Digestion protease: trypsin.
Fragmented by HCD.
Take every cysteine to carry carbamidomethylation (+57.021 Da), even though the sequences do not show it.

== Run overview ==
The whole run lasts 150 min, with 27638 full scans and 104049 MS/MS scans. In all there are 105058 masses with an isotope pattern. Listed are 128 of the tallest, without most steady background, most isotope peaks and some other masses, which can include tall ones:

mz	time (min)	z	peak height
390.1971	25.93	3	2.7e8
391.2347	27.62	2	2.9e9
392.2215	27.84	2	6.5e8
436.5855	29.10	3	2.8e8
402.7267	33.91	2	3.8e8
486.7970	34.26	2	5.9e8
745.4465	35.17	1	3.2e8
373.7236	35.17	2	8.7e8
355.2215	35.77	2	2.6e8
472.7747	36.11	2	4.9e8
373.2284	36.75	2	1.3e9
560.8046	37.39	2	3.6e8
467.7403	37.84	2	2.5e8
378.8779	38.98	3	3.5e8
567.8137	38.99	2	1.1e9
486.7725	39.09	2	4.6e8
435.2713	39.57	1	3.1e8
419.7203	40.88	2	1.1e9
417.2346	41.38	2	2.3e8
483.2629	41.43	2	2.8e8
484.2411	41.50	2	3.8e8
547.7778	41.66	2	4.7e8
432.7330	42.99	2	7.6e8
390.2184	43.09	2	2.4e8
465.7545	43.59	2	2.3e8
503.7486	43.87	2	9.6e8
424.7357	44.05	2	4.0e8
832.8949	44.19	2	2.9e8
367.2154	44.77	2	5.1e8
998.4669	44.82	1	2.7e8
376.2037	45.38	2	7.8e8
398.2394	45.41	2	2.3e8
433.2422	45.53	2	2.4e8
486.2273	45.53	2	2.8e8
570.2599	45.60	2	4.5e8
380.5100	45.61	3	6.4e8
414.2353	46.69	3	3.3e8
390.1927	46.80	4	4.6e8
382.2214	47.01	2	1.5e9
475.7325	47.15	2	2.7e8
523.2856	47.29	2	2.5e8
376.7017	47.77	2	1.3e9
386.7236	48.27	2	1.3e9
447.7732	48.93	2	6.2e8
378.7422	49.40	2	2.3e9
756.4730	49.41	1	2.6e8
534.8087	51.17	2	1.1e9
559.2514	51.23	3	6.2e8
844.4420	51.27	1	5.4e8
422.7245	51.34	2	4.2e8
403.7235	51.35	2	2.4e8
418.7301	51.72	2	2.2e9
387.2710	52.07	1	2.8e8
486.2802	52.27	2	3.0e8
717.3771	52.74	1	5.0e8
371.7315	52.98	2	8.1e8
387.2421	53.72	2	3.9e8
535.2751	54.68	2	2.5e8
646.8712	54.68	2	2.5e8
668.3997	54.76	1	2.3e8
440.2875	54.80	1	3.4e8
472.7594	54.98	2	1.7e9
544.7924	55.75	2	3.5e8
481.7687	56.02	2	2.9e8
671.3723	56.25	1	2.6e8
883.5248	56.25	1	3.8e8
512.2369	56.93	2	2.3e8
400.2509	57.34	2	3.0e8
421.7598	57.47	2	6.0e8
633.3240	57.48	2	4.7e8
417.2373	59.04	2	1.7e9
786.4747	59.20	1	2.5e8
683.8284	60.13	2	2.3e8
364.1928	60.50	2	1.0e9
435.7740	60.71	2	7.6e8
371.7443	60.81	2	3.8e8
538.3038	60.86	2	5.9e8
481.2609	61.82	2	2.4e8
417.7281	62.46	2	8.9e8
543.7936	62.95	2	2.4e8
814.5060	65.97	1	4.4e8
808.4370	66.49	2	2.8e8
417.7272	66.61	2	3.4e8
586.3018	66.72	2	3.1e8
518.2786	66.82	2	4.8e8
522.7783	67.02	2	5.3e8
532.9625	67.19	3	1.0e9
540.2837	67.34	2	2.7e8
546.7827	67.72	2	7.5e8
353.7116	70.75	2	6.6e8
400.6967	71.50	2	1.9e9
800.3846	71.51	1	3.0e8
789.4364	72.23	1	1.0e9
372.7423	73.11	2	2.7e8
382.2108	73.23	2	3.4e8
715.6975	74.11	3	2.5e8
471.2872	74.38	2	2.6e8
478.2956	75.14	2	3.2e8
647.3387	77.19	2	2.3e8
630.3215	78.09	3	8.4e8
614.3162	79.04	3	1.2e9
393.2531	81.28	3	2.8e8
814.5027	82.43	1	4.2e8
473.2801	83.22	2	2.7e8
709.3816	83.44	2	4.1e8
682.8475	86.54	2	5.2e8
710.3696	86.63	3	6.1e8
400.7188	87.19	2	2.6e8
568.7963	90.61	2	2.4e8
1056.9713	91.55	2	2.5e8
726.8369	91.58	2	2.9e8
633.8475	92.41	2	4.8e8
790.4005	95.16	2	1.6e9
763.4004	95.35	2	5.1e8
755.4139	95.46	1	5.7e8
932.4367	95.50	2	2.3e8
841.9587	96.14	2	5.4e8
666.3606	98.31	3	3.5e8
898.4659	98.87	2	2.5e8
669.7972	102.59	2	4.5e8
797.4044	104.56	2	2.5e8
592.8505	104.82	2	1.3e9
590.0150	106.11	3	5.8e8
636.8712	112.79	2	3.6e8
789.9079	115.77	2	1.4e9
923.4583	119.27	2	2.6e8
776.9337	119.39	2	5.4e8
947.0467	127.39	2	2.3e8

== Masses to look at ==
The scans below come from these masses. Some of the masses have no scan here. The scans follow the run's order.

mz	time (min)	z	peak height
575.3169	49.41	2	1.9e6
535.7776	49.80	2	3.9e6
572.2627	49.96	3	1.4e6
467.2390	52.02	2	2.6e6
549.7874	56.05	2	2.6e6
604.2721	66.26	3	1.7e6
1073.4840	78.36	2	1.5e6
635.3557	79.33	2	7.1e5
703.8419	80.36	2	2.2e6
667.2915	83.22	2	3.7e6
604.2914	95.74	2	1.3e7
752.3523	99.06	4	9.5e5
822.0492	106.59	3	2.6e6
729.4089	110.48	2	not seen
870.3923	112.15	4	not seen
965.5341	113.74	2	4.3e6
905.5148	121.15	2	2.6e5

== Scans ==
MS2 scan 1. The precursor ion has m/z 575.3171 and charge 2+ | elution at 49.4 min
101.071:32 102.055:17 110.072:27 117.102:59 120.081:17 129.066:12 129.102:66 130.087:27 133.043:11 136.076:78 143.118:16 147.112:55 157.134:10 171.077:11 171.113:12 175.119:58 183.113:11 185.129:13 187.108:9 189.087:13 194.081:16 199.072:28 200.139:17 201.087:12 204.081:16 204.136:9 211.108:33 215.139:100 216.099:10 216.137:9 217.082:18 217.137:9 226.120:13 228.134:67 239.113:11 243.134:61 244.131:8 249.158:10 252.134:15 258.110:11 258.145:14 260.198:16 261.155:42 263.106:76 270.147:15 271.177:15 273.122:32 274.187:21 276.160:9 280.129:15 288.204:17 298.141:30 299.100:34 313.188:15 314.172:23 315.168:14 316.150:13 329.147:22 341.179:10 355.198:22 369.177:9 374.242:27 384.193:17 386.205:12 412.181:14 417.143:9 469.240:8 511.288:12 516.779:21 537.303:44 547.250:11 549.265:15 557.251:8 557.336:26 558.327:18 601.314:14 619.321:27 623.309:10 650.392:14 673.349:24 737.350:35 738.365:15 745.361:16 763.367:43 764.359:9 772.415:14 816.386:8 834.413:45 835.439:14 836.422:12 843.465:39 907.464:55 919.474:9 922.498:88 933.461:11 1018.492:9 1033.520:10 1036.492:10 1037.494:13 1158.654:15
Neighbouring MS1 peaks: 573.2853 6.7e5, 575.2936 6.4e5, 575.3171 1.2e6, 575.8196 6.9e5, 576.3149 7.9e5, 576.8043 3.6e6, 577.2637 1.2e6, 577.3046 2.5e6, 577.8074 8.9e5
Peptide call: VQSGQIYINK
Match confidence: very strong
Identified fragments:
101.071 → Imm-Q
129.102 → y1-H2O+
130.087 → y1-NH3+
136.076 → Imm-Y
147.112 → y1+
200.139 → a2+
211.108 → b2-NH3+
228.134 → b2+
244.131 → y2-NH3+
261.155 → y2+
273.122 → internal-QSG
298.141 → b3-NH3+
315.168 → b3+
374.242 → y3+
386.205 → internal-SGQI
516.779 → y9-H2O++
537.303 → y4+
650.392 → y5+
922.498 → y8+
1033.520 → y9-NH3+
Likely interfering peptide: LEAVNSM(ox)IEK, 2+, precursor 575.30. Ions: b2+ 243.134, b3+ 314.172, y5+ 623.309, y6+ 737.350, y7+ 836.422, y9+ 1036.492

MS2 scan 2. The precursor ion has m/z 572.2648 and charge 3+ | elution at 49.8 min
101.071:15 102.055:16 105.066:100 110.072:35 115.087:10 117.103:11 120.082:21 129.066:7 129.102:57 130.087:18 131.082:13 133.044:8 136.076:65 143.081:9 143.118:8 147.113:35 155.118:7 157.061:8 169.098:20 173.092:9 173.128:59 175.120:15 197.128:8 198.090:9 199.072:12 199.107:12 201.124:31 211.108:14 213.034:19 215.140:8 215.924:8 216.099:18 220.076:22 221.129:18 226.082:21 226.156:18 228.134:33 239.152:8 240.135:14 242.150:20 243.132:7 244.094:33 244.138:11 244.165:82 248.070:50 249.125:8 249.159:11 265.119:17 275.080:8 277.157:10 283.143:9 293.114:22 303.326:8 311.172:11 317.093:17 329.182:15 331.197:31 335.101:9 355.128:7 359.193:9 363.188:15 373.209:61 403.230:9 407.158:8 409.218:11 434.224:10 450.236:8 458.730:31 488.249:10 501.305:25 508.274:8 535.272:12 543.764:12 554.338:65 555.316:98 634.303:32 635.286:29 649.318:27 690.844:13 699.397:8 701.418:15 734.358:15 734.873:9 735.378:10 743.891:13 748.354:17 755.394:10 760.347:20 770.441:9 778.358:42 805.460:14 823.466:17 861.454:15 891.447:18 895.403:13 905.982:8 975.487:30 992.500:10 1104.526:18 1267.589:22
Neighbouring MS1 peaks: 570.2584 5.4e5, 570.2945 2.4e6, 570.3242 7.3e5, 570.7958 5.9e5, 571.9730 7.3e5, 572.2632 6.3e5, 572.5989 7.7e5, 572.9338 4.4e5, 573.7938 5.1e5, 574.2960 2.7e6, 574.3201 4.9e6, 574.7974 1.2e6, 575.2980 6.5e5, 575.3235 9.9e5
Peptide call: SCSIYENCSIKPEK
Match confidence: very strong
Identified fragments:
102.055 → Imm-E
129.102 → y1-H2O+
130.087 → y1-NH3+
133.044 → Imm-C(cam)
136.076 → Imm-Y
147.113 → y1+
220.076 → a2+
242.150 → y4-H2O++
248.070 → b2+
317.093 → b3-H2O+
335.101 → b3+
373.209 → y3+
407.158 → internal-YEN
488.249 → y8++
501.305 → y4+
543.764 → y9-H2O++
634.303 → y10++
690.844 → y11++
701.418 → y6+
734.358 → y12++
861.454 → y7+
975.487 → y8+
1104.526 → y9+
1267.589 → y10+
Likely interfering peptide: VQKPTPATLENTATDK, 3+, precursor 571.97. Ions: b2+ 228.134, y3+ 363.188, y4+ 434.224, y5+ 535.272, y6+ 649.318, y7+ 778.358, b8+ 823.466

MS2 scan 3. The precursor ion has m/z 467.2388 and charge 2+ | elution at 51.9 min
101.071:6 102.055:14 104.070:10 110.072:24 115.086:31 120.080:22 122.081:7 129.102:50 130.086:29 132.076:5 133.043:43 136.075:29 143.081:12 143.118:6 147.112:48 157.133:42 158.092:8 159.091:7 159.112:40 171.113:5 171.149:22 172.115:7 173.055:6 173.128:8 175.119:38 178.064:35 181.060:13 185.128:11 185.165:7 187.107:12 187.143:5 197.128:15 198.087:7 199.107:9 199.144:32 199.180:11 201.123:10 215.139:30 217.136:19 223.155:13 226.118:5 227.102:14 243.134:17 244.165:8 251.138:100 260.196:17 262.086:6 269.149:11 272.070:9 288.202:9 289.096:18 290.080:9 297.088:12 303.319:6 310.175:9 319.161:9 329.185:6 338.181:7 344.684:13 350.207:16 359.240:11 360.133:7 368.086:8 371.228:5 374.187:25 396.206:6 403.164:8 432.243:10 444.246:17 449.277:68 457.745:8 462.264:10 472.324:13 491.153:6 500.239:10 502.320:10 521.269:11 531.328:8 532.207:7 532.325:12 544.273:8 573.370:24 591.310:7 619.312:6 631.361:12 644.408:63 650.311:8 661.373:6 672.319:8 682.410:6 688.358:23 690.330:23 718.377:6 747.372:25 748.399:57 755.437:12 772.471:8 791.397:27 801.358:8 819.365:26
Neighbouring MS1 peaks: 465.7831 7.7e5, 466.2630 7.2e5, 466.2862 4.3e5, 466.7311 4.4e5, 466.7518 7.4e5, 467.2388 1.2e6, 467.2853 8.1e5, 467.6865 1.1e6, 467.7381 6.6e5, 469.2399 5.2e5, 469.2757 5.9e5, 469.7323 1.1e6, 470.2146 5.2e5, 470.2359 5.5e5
Peptide call: AACELELK
Match confidence: moderate
Identified fragments:
102.055 → Imm-E
115.086 → a2+
129.102 → y1-H2O+
130.086 → y1-NH3+
133.043 → Imm-C(cam)
143.081 → b2+
147.112 → y1+
260.196 → y2+
371.228 → y3-H2O+
396.206 → y6++
502.320 → y4+
631.361 → y5+
791.397 → y6+

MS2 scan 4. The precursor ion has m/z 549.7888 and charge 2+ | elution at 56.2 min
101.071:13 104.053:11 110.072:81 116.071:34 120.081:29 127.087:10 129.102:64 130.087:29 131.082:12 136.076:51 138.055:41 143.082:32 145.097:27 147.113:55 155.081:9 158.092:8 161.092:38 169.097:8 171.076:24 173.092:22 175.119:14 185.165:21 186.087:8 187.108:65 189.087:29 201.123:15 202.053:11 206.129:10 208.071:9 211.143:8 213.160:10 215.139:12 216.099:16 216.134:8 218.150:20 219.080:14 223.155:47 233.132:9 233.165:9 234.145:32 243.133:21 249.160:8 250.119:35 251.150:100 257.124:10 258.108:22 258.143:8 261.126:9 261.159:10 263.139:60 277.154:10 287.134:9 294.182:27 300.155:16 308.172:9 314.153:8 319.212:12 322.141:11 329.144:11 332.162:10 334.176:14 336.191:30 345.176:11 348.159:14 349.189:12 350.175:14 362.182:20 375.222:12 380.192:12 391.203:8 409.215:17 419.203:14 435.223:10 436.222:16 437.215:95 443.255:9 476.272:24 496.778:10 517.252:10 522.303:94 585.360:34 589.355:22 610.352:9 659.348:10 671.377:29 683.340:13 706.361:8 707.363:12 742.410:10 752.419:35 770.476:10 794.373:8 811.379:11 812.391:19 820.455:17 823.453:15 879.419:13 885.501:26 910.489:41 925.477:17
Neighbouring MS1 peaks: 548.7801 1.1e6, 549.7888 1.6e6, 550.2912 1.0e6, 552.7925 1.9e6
Peptide call: STSAYLIESK
Match confidence: very strong
Identified fragments:
129.102 → y1-H2O+
130.087 → y1-NH3+
136.076 → Imm-Y
147.113 → y1+
161.092 → a2+
171.076 → b2-H2O+
189.087 → b2+
216.134 → y2-H2O+
234.145 → y2+
258.108 → b3-H2O+
322.141 → internal-SAY
329.144 → b4-H2O+
345.176 → y3-H2O+
435.223 → internal-SAYL
476.272 → y4+
589.355 → y5+
752.419 → y6+
823.453 → y7+
910.489 → y8+

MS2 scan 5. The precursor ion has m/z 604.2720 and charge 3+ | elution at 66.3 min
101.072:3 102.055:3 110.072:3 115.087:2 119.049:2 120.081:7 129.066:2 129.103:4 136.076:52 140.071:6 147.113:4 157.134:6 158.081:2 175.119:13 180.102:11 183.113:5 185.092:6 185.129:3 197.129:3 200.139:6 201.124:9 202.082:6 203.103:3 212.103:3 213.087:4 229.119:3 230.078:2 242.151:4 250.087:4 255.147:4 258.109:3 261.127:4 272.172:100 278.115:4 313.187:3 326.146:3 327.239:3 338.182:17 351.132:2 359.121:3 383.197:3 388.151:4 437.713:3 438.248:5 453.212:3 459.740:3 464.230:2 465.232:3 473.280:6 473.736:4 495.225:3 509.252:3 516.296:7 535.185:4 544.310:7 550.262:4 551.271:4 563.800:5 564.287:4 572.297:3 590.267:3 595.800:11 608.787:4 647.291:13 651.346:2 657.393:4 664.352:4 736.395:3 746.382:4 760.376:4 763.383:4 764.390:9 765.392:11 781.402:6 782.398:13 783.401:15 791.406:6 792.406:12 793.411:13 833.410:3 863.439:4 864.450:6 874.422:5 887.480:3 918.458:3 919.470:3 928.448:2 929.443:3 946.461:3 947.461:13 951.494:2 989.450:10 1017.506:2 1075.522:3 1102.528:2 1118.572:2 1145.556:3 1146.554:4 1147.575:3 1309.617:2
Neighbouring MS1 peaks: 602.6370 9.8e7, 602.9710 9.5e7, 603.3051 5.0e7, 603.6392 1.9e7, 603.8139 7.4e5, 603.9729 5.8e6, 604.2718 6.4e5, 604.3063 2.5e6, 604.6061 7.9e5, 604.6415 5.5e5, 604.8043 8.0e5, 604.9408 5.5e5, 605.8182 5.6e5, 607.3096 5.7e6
Peptide call: ETSNYNIDNLGHDYR
Match confidence: very strong
Identified fragments:
102.055 → a1+
110.072 → Imm-H
136.076 → Imm-Y
175.119 → y1+
203.103 → a2+
213.087 → b2-H2O+
338.182 → y2+
437.713 → y7++
453.212 → y3+
495.225 → y8++
590.267 → y4+
608.787 → y10++
647.291 → y5+
760.376 → y6+
874.422 → y7+
989.450 → y8+
1102.528 → y9+

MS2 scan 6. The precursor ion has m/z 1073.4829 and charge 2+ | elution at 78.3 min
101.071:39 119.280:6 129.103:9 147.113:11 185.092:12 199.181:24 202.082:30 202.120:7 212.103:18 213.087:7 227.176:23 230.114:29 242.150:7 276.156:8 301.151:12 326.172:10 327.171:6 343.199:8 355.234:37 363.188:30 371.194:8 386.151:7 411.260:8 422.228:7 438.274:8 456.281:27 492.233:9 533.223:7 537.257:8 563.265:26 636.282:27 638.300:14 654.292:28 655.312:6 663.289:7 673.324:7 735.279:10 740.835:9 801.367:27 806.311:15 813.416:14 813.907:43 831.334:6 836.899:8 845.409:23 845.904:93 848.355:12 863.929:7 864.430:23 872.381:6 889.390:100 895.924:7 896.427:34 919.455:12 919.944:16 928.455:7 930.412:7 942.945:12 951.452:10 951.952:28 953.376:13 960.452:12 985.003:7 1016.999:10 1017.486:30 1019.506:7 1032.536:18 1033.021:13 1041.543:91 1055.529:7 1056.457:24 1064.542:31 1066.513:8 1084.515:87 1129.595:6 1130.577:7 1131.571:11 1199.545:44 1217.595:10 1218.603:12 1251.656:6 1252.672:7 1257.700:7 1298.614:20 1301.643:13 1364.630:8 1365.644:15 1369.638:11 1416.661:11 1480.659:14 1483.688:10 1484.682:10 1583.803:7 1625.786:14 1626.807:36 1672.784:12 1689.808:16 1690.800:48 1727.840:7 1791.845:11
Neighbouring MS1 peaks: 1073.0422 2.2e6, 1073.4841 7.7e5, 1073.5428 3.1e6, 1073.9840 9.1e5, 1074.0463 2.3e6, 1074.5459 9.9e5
Peptide call: SNVSSGMNAVDPSVYTDTSSK
Match confidence: very strong
Identified fragments:
129.103 → y1-H2O+
147.113 → y1+
202.082 → b2+
301.151 → b3+
422.228 → y4+
537.257 → y5+
638.300 → y6+
801.367 → y7+
831.334 → b9-NH3+
848.355 → b9+
930.412 → b10-NH3+
1066.513 → y10-H2O+
1084.515 → y10+
1199.545 → y11+
1298.614 → y12+
1369.638 → y13+
1483.688 → y14+
1484.682 → y14+ M+1
Likely interfering peptide: LLQTPIDM(ox)SLKPNDAESEK, 2+, precursor 1073.04. Ions: b2+ 227.176, y2+ 276.156, b3+ 355.234, y3+ 363.188, b4+ 456.281, y4+ 492.233, y5+ 563.265, y8+ 889.390, y9+ 1017.486, y10+ 1130.577, y11+ 1217.595, y12+ 1364.630, y15+ 1689.808

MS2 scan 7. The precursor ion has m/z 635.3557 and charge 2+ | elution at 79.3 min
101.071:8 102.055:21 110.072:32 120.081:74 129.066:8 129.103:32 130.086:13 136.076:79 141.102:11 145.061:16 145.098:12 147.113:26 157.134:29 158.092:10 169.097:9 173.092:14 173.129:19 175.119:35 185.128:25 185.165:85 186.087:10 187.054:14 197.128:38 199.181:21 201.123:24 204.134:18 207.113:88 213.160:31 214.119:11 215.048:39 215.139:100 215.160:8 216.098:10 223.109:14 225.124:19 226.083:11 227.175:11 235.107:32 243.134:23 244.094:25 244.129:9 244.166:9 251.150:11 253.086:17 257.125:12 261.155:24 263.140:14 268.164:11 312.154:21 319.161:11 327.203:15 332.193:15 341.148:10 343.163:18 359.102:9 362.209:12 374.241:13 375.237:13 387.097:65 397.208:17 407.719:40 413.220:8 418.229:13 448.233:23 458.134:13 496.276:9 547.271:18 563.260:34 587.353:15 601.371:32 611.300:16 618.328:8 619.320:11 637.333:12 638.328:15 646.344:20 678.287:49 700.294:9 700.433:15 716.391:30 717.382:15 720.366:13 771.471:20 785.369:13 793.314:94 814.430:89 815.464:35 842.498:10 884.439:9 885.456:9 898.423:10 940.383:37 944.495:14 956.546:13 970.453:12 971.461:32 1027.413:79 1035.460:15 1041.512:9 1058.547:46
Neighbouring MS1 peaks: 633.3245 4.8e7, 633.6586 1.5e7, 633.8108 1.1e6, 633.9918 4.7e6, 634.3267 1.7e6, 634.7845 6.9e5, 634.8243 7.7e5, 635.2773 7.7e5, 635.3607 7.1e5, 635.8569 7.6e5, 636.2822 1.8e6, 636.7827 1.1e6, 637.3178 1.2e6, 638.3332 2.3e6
Peptide call: ALENAAVGLVAGGK
Match confidence: strong
Identified fragments:
102.055 → Imm-E
129.103 → y1-H2O+
130.086 → y1-NH3+
147.113 → y1+
157.134 → a2+
185.128 → b2+
204.134 → y2+
244.129 → y3-NH3+
261.155 → y3+
332.193 → y4+
601.371 → y7+
700.433 → y8+
771.471 → y9+
956.546 → y11+

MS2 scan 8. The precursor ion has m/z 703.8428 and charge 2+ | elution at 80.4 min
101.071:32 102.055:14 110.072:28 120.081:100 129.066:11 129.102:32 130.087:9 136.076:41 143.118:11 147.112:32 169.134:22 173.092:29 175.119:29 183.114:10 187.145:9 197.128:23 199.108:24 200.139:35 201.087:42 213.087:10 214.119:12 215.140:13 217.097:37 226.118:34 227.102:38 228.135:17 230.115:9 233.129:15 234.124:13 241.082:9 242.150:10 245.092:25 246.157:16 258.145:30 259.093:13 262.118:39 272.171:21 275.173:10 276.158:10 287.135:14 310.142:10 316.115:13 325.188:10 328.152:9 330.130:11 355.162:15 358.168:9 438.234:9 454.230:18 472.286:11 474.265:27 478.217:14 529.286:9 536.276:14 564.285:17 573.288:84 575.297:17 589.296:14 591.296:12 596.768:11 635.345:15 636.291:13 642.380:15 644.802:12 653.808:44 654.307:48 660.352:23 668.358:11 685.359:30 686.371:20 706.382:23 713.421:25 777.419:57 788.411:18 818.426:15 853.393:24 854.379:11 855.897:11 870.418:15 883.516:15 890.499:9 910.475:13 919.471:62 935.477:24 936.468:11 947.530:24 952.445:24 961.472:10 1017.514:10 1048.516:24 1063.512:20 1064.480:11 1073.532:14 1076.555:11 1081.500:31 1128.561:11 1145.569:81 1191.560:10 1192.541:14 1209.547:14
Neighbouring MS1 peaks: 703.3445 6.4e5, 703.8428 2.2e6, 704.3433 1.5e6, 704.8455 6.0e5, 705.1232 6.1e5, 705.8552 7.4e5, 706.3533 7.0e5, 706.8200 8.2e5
Peptide call: FNPETLNLSDEK
Match confidence: very strong
Identified fragments:
102.055 → Imm-E
120.081 → Imm-F
129.102 → y1-H2O+
130.087 → y1-NH3+
147.112 → y1+
234.124 → a2+
245.092 → b2-NH3+
258.145 → y2-H2O+
262.118 → b2+
276.158 → y2+
310.142 → internal-PET-H2O
328.152 → internal-PET
478.217 → y4+
564.285 → y10-H2O++
573.288 → y10++
591.296 → y5+
668.358 → internal-PETLNL
818.426 → y7+
919.471 → y8+
1048.516 → y9+
1145.569 → y10+

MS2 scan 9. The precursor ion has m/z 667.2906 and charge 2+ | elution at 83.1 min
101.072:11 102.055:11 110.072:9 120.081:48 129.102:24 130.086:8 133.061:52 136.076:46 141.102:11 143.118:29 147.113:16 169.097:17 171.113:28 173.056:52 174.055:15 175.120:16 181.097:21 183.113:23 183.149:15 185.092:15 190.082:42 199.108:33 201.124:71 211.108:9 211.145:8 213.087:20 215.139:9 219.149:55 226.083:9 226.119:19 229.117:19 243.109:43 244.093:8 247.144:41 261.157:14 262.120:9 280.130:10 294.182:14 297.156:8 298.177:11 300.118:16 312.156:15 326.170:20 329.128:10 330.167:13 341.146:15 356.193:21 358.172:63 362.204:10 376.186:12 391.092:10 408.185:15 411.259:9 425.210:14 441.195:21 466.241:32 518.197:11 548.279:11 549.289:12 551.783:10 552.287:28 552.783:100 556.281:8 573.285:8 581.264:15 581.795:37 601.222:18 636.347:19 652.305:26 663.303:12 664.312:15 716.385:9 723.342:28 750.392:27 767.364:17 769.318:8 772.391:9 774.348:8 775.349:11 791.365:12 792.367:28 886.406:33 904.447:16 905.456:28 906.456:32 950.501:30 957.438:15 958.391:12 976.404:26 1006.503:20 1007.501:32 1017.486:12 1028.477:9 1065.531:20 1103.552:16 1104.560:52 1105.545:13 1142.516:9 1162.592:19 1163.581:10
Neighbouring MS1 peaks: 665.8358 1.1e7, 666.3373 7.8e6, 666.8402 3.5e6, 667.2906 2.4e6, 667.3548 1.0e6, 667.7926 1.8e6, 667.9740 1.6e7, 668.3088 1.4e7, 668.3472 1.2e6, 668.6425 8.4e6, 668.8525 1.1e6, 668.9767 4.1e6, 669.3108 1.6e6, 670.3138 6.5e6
Peptide call: FVEPIDDCPAGN
Match confidence: very strong
Identified fragments:
102.055 → Imm-E
120.081 → Imm-F
133.061 → y1+
173.056 → y2-NH3+
190.082 → y2+
219.149 → a2+
226.119 → internal-PAG
243.109 → y3-H2O+
244.093 → y3-NH3+
247.144 → b2+
326.170 → internal-VEP
329.128 → internal-CPA
341.146 → y4-NH3+
358.172 → y4+
376.186 → b3+
391.092 → internal-DDC
441.195 → internal-PIDD
518.197 → y5+
958.391 → y9+
976.404 → b8+

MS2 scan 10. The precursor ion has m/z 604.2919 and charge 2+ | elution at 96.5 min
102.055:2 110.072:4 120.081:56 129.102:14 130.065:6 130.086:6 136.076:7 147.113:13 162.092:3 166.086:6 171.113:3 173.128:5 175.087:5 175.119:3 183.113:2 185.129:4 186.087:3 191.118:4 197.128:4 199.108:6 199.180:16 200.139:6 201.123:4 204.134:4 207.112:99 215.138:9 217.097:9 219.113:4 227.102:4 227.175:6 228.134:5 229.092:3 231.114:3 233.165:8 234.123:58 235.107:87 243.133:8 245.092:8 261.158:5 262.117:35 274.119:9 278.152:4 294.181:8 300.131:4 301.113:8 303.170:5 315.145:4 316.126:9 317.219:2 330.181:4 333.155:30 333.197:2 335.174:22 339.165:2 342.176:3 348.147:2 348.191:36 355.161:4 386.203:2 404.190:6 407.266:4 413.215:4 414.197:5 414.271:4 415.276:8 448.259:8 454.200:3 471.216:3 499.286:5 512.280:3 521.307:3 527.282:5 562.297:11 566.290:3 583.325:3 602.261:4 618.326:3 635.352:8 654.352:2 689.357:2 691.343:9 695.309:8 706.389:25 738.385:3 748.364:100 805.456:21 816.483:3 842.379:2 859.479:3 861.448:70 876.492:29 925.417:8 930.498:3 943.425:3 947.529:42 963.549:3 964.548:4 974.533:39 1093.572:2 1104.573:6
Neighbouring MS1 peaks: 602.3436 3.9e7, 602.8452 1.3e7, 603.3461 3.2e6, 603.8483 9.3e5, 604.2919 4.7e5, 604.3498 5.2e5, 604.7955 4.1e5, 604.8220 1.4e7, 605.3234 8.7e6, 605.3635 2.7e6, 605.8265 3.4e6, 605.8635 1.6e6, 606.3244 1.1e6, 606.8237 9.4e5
Peptide call: unassigned

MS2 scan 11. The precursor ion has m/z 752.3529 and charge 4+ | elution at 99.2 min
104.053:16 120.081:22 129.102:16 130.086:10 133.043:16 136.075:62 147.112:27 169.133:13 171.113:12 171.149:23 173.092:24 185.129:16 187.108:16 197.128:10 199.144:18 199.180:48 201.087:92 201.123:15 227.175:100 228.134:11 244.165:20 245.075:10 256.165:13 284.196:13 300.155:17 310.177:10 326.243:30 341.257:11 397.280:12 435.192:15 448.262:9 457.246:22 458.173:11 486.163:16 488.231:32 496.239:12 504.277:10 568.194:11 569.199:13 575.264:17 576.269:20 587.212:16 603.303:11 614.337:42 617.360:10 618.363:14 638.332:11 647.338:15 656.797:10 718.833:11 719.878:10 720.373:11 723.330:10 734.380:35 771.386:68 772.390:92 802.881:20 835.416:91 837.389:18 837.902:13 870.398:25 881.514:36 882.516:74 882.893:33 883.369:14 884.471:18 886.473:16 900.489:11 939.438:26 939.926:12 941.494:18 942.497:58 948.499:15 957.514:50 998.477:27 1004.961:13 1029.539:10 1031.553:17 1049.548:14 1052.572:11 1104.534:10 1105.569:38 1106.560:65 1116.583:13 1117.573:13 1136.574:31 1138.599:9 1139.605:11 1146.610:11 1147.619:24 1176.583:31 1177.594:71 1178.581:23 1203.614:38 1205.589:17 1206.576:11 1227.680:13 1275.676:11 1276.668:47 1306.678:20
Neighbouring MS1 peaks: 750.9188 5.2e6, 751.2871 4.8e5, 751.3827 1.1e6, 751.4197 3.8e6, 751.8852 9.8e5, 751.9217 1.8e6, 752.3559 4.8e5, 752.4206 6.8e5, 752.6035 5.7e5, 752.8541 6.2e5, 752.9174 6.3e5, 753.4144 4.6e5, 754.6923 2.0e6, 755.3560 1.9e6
Peptide call: DEVELHFPKPEDPACIMYTSGSTGTPK
Match confidence: very strong
Identified fragments:
104.053 → Imm-M
120.081 → Imm-F
129.102 → y1-H2O+
130.086 → y1-NH3+
133.043 → Imm-C(cam)
136.075 → Imm-Y
147.112 → y1+
244.165 → y2+
245.075 → b2+
647.338 → y7+
718.833 → b12++
723.330 → b6+
802.881 → b14++
835.416 → y9+
870.398 → b7+
882.893 → b15++
939.438 → b16++
998.477 → y10+
1004.961 → b17++
Likely interfering peptide: ILVAYGLPVSPDEK, 2+, precursor 750.92. Ions: b2+ 227.175, b3+ 326.243, b4+ 397.280, y4+ 488.231, y5+ 575.264, y7+ 771.386, y8+ 884.471, y9+ 941.494

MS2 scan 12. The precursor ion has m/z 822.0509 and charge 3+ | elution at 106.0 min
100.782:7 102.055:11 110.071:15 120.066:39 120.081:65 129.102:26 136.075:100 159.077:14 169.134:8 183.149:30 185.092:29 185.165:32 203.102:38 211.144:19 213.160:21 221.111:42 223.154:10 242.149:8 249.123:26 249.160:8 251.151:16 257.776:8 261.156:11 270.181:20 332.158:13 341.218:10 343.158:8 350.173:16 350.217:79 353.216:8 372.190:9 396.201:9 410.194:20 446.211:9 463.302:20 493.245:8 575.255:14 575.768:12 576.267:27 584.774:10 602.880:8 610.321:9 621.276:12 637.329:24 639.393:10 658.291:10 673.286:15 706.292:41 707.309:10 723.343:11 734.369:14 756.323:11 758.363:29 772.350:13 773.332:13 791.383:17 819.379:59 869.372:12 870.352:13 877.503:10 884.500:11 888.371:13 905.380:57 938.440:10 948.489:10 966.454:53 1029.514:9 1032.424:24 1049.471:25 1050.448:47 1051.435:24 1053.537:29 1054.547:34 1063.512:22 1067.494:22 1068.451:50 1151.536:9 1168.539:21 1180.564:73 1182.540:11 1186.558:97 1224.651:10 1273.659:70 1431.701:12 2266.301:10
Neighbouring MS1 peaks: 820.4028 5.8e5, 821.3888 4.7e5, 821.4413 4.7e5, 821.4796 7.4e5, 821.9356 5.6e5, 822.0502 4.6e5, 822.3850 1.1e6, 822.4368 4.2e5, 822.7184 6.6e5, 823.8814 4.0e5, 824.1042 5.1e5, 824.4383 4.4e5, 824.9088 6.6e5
Peptide call: unknown

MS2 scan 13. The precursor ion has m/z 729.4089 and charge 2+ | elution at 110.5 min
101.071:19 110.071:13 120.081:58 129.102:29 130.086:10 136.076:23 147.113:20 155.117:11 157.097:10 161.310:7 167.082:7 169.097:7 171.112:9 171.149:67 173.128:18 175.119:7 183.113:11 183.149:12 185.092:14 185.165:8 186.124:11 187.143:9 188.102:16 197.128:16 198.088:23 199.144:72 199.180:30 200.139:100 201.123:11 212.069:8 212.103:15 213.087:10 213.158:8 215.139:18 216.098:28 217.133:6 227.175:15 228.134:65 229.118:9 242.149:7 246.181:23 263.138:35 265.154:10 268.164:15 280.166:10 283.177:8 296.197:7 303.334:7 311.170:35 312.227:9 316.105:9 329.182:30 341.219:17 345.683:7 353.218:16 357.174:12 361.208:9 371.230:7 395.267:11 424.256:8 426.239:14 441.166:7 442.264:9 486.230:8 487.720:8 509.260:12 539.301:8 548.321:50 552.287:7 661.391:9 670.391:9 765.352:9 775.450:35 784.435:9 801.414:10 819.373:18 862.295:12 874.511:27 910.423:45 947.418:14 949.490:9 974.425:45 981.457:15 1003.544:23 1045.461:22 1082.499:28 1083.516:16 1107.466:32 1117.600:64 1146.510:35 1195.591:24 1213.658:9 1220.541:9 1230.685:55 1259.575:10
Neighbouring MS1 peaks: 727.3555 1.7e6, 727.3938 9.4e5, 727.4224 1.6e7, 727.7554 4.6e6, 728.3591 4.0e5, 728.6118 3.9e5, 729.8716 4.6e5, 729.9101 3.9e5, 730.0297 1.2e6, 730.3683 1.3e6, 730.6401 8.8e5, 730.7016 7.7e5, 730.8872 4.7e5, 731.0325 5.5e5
Peptide call: NILNEVNLPLYR
Match confidence: very strong
Identified fragments:
136.076 → Imm-Y
175.119 → y1+
200.139 → a2+
228.134 → b2+
341.219 → b3+
357.174 → internal-LNE
424.256 → internal-VNLP
548.321 → y4+
775.450 → y6+
874.511 → y7+
1003.544 → y8+
1117.600 → y9+
1213.658 → y10-NH3+
1230.685 → y10+

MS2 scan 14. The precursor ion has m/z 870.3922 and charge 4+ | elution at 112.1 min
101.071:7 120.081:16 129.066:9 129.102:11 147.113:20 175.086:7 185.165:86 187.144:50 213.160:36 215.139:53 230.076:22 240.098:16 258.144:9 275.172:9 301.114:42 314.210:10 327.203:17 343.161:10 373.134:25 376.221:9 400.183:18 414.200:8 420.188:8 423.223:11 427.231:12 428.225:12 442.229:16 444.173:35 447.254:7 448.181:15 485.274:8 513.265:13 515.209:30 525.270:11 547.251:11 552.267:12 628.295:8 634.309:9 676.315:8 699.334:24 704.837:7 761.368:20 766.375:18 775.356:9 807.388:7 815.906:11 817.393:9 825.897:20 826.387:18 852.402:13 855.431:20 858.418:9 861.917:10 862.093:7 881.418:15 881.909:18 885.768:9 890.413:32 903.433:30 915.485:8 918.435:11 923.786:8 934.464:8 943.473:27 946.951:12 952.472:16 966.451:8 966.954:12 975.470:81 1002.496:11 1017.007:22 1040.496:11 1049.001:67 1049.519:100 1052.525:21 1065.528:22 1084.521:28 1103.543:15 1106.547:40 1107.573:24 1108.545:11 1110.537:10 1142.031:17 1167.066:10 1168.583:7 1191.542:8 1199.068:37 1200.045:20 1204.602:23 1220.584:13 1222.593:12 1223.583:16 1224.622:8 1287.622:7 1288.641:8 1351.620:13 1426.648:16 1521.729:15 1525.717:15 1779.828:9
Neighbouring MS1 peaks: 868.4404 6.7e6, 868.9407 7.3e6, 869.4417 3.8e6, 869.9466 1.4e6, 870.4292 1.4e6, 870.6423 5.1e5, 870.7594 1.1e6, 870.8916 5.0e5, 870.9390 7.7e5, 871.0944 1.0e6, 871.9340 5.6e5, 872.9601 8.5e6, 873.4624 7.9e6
Peptide call: unknown

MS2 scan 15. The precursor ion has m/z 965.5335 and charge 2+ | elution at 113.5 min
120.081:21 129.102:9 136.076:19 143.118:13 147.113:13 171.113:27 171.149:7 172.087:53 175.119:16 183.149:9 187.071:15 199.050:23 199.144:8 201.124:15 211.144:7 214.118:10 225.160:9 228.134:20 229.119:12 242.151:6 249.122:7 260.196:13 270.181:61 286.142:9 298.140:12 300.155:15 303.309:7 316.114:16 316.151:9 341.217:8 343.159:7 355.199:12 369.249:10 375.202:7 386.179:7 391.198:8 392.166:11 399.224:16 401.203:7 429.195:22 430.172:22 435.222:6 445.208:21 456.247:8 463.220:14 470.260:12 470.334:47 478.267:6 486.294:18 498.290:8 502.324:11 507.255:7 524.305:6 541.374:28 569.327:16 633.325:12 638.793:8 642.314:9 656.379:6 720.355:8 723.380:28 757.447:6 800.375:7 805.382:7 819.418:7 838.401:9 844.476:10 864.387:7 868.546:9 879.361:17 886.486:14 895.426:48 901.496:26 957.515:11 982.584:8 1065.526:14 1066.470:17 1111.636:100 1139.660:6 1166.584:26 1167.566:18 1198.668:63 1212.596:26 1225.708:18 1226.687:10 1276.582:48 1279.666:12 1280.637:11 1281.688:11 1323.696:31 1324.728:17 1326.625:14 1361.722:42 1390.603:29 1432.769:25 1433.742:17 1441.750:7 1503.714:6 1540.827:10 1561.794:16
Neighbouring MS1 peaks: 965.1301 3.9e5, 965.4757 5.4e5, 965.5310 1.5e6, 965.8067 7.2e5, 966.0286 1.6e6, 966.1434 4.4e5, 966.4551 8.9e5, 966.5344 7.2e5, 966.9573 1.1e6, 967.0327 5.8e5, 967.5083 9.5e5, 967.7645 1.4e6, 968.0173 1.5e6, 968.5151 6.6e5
Peptide call: GIVVEAYSPLGSTDAPLLK
Match confidence: very strong
Identified fragments:
129.102 → y1-H2O+
136.076 → Imm-Y
143.118 → a2+
147.113 → y1+
171.113 → b2+
260.196 → y2+
270.181 → b3+
300.155 → internal-VEA
355.199 → internal-SPLG
369.249 → b4+
399.224 → internal-VVEA
456.247 → internal-PLGST
463.220 → internal-VEAY
470.334 → y4+
498.290 → b5+
541.374 → y5+
569.327 → b6+
757.447 → y7+
819.418 → b8+
844.476 → y8+
901.496 → y9+
1111.636 → y11+
1198.668 → y12+
1361.722 → y13+
1432.769 → y14+
1561.794 → y15+
Likely interfering peptide: GEELINPISDLM(ox)QDADR, 2+, precursor 966.45. Ions: y1+ 175.119, b2+ 187.071, b3+ 316.114, b4+ 429.195, y7+ 864.387, y11+ 1276.582, y13+ 1503.714

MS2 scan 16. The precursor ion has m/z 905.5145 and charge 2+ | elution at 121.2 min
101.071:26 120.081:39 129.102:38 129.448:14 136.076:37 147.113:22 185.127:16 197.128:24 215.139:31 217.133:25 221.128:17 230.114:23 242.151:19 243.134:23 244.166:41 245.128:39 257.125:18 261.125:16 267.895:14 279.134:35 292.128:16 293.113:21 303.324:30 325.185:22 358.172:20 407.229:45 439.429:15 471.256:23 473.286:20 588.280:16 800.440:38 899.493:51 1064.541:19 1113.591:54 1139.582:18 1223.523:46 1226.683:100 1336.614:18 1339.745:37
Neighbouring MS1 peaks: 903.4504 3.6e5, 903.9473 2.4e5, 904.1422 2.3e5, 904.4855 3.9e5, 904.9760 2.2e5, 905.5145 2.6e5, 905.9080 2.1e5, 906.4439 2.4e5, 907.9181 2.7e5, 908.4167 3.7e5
Peptide call: LTQQILDVVQQAANLR
Match confidence: strong
Identified fragments:
101.071 → Imm-Q
197.128 → b2-H2O+
215.139 → b2+
257.125 → internal-AAN
325.185 → b3-H2O+
358.172 → internal-TQQ
471.256 → b4+
473.286 → y4+
800.440 → y7+
899.493 → y8+
1113.591 → y10+
1226.683 → y11+
1339.745 → y12+

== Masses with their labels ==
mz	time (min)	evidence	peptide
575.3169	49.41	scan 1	VQSGQIYINK
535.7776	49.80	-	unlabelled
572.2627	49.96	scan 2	SCSIYENCSIKPEK
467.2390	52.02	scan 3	AACELELK (uncertain)
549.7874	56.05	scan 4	STSAYLIESK
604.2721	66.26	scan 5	ETSNYNIDNLGHDYR
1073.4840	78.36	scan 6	SNVSSGMNAVDPSVYTDTSSK
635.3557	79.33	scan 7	ALENAAVGLVAGGK
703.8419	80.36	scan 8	FNPETLNLSDEK
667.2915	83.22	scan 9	FVEPIDDCPAGN
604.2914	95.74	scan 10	unlabelled
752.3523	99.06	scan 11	DEVELHFPKPEDPACIMYTSGSTGTPK
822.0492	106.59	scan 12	unlabelled
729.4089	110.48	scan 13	NILNEVNLPLYR
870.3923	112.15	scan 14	unlabelled
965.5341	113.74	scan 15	GIVVEAYSPLGSTDAPLLK
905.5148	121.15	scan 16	LTQQILDVVQQAANLR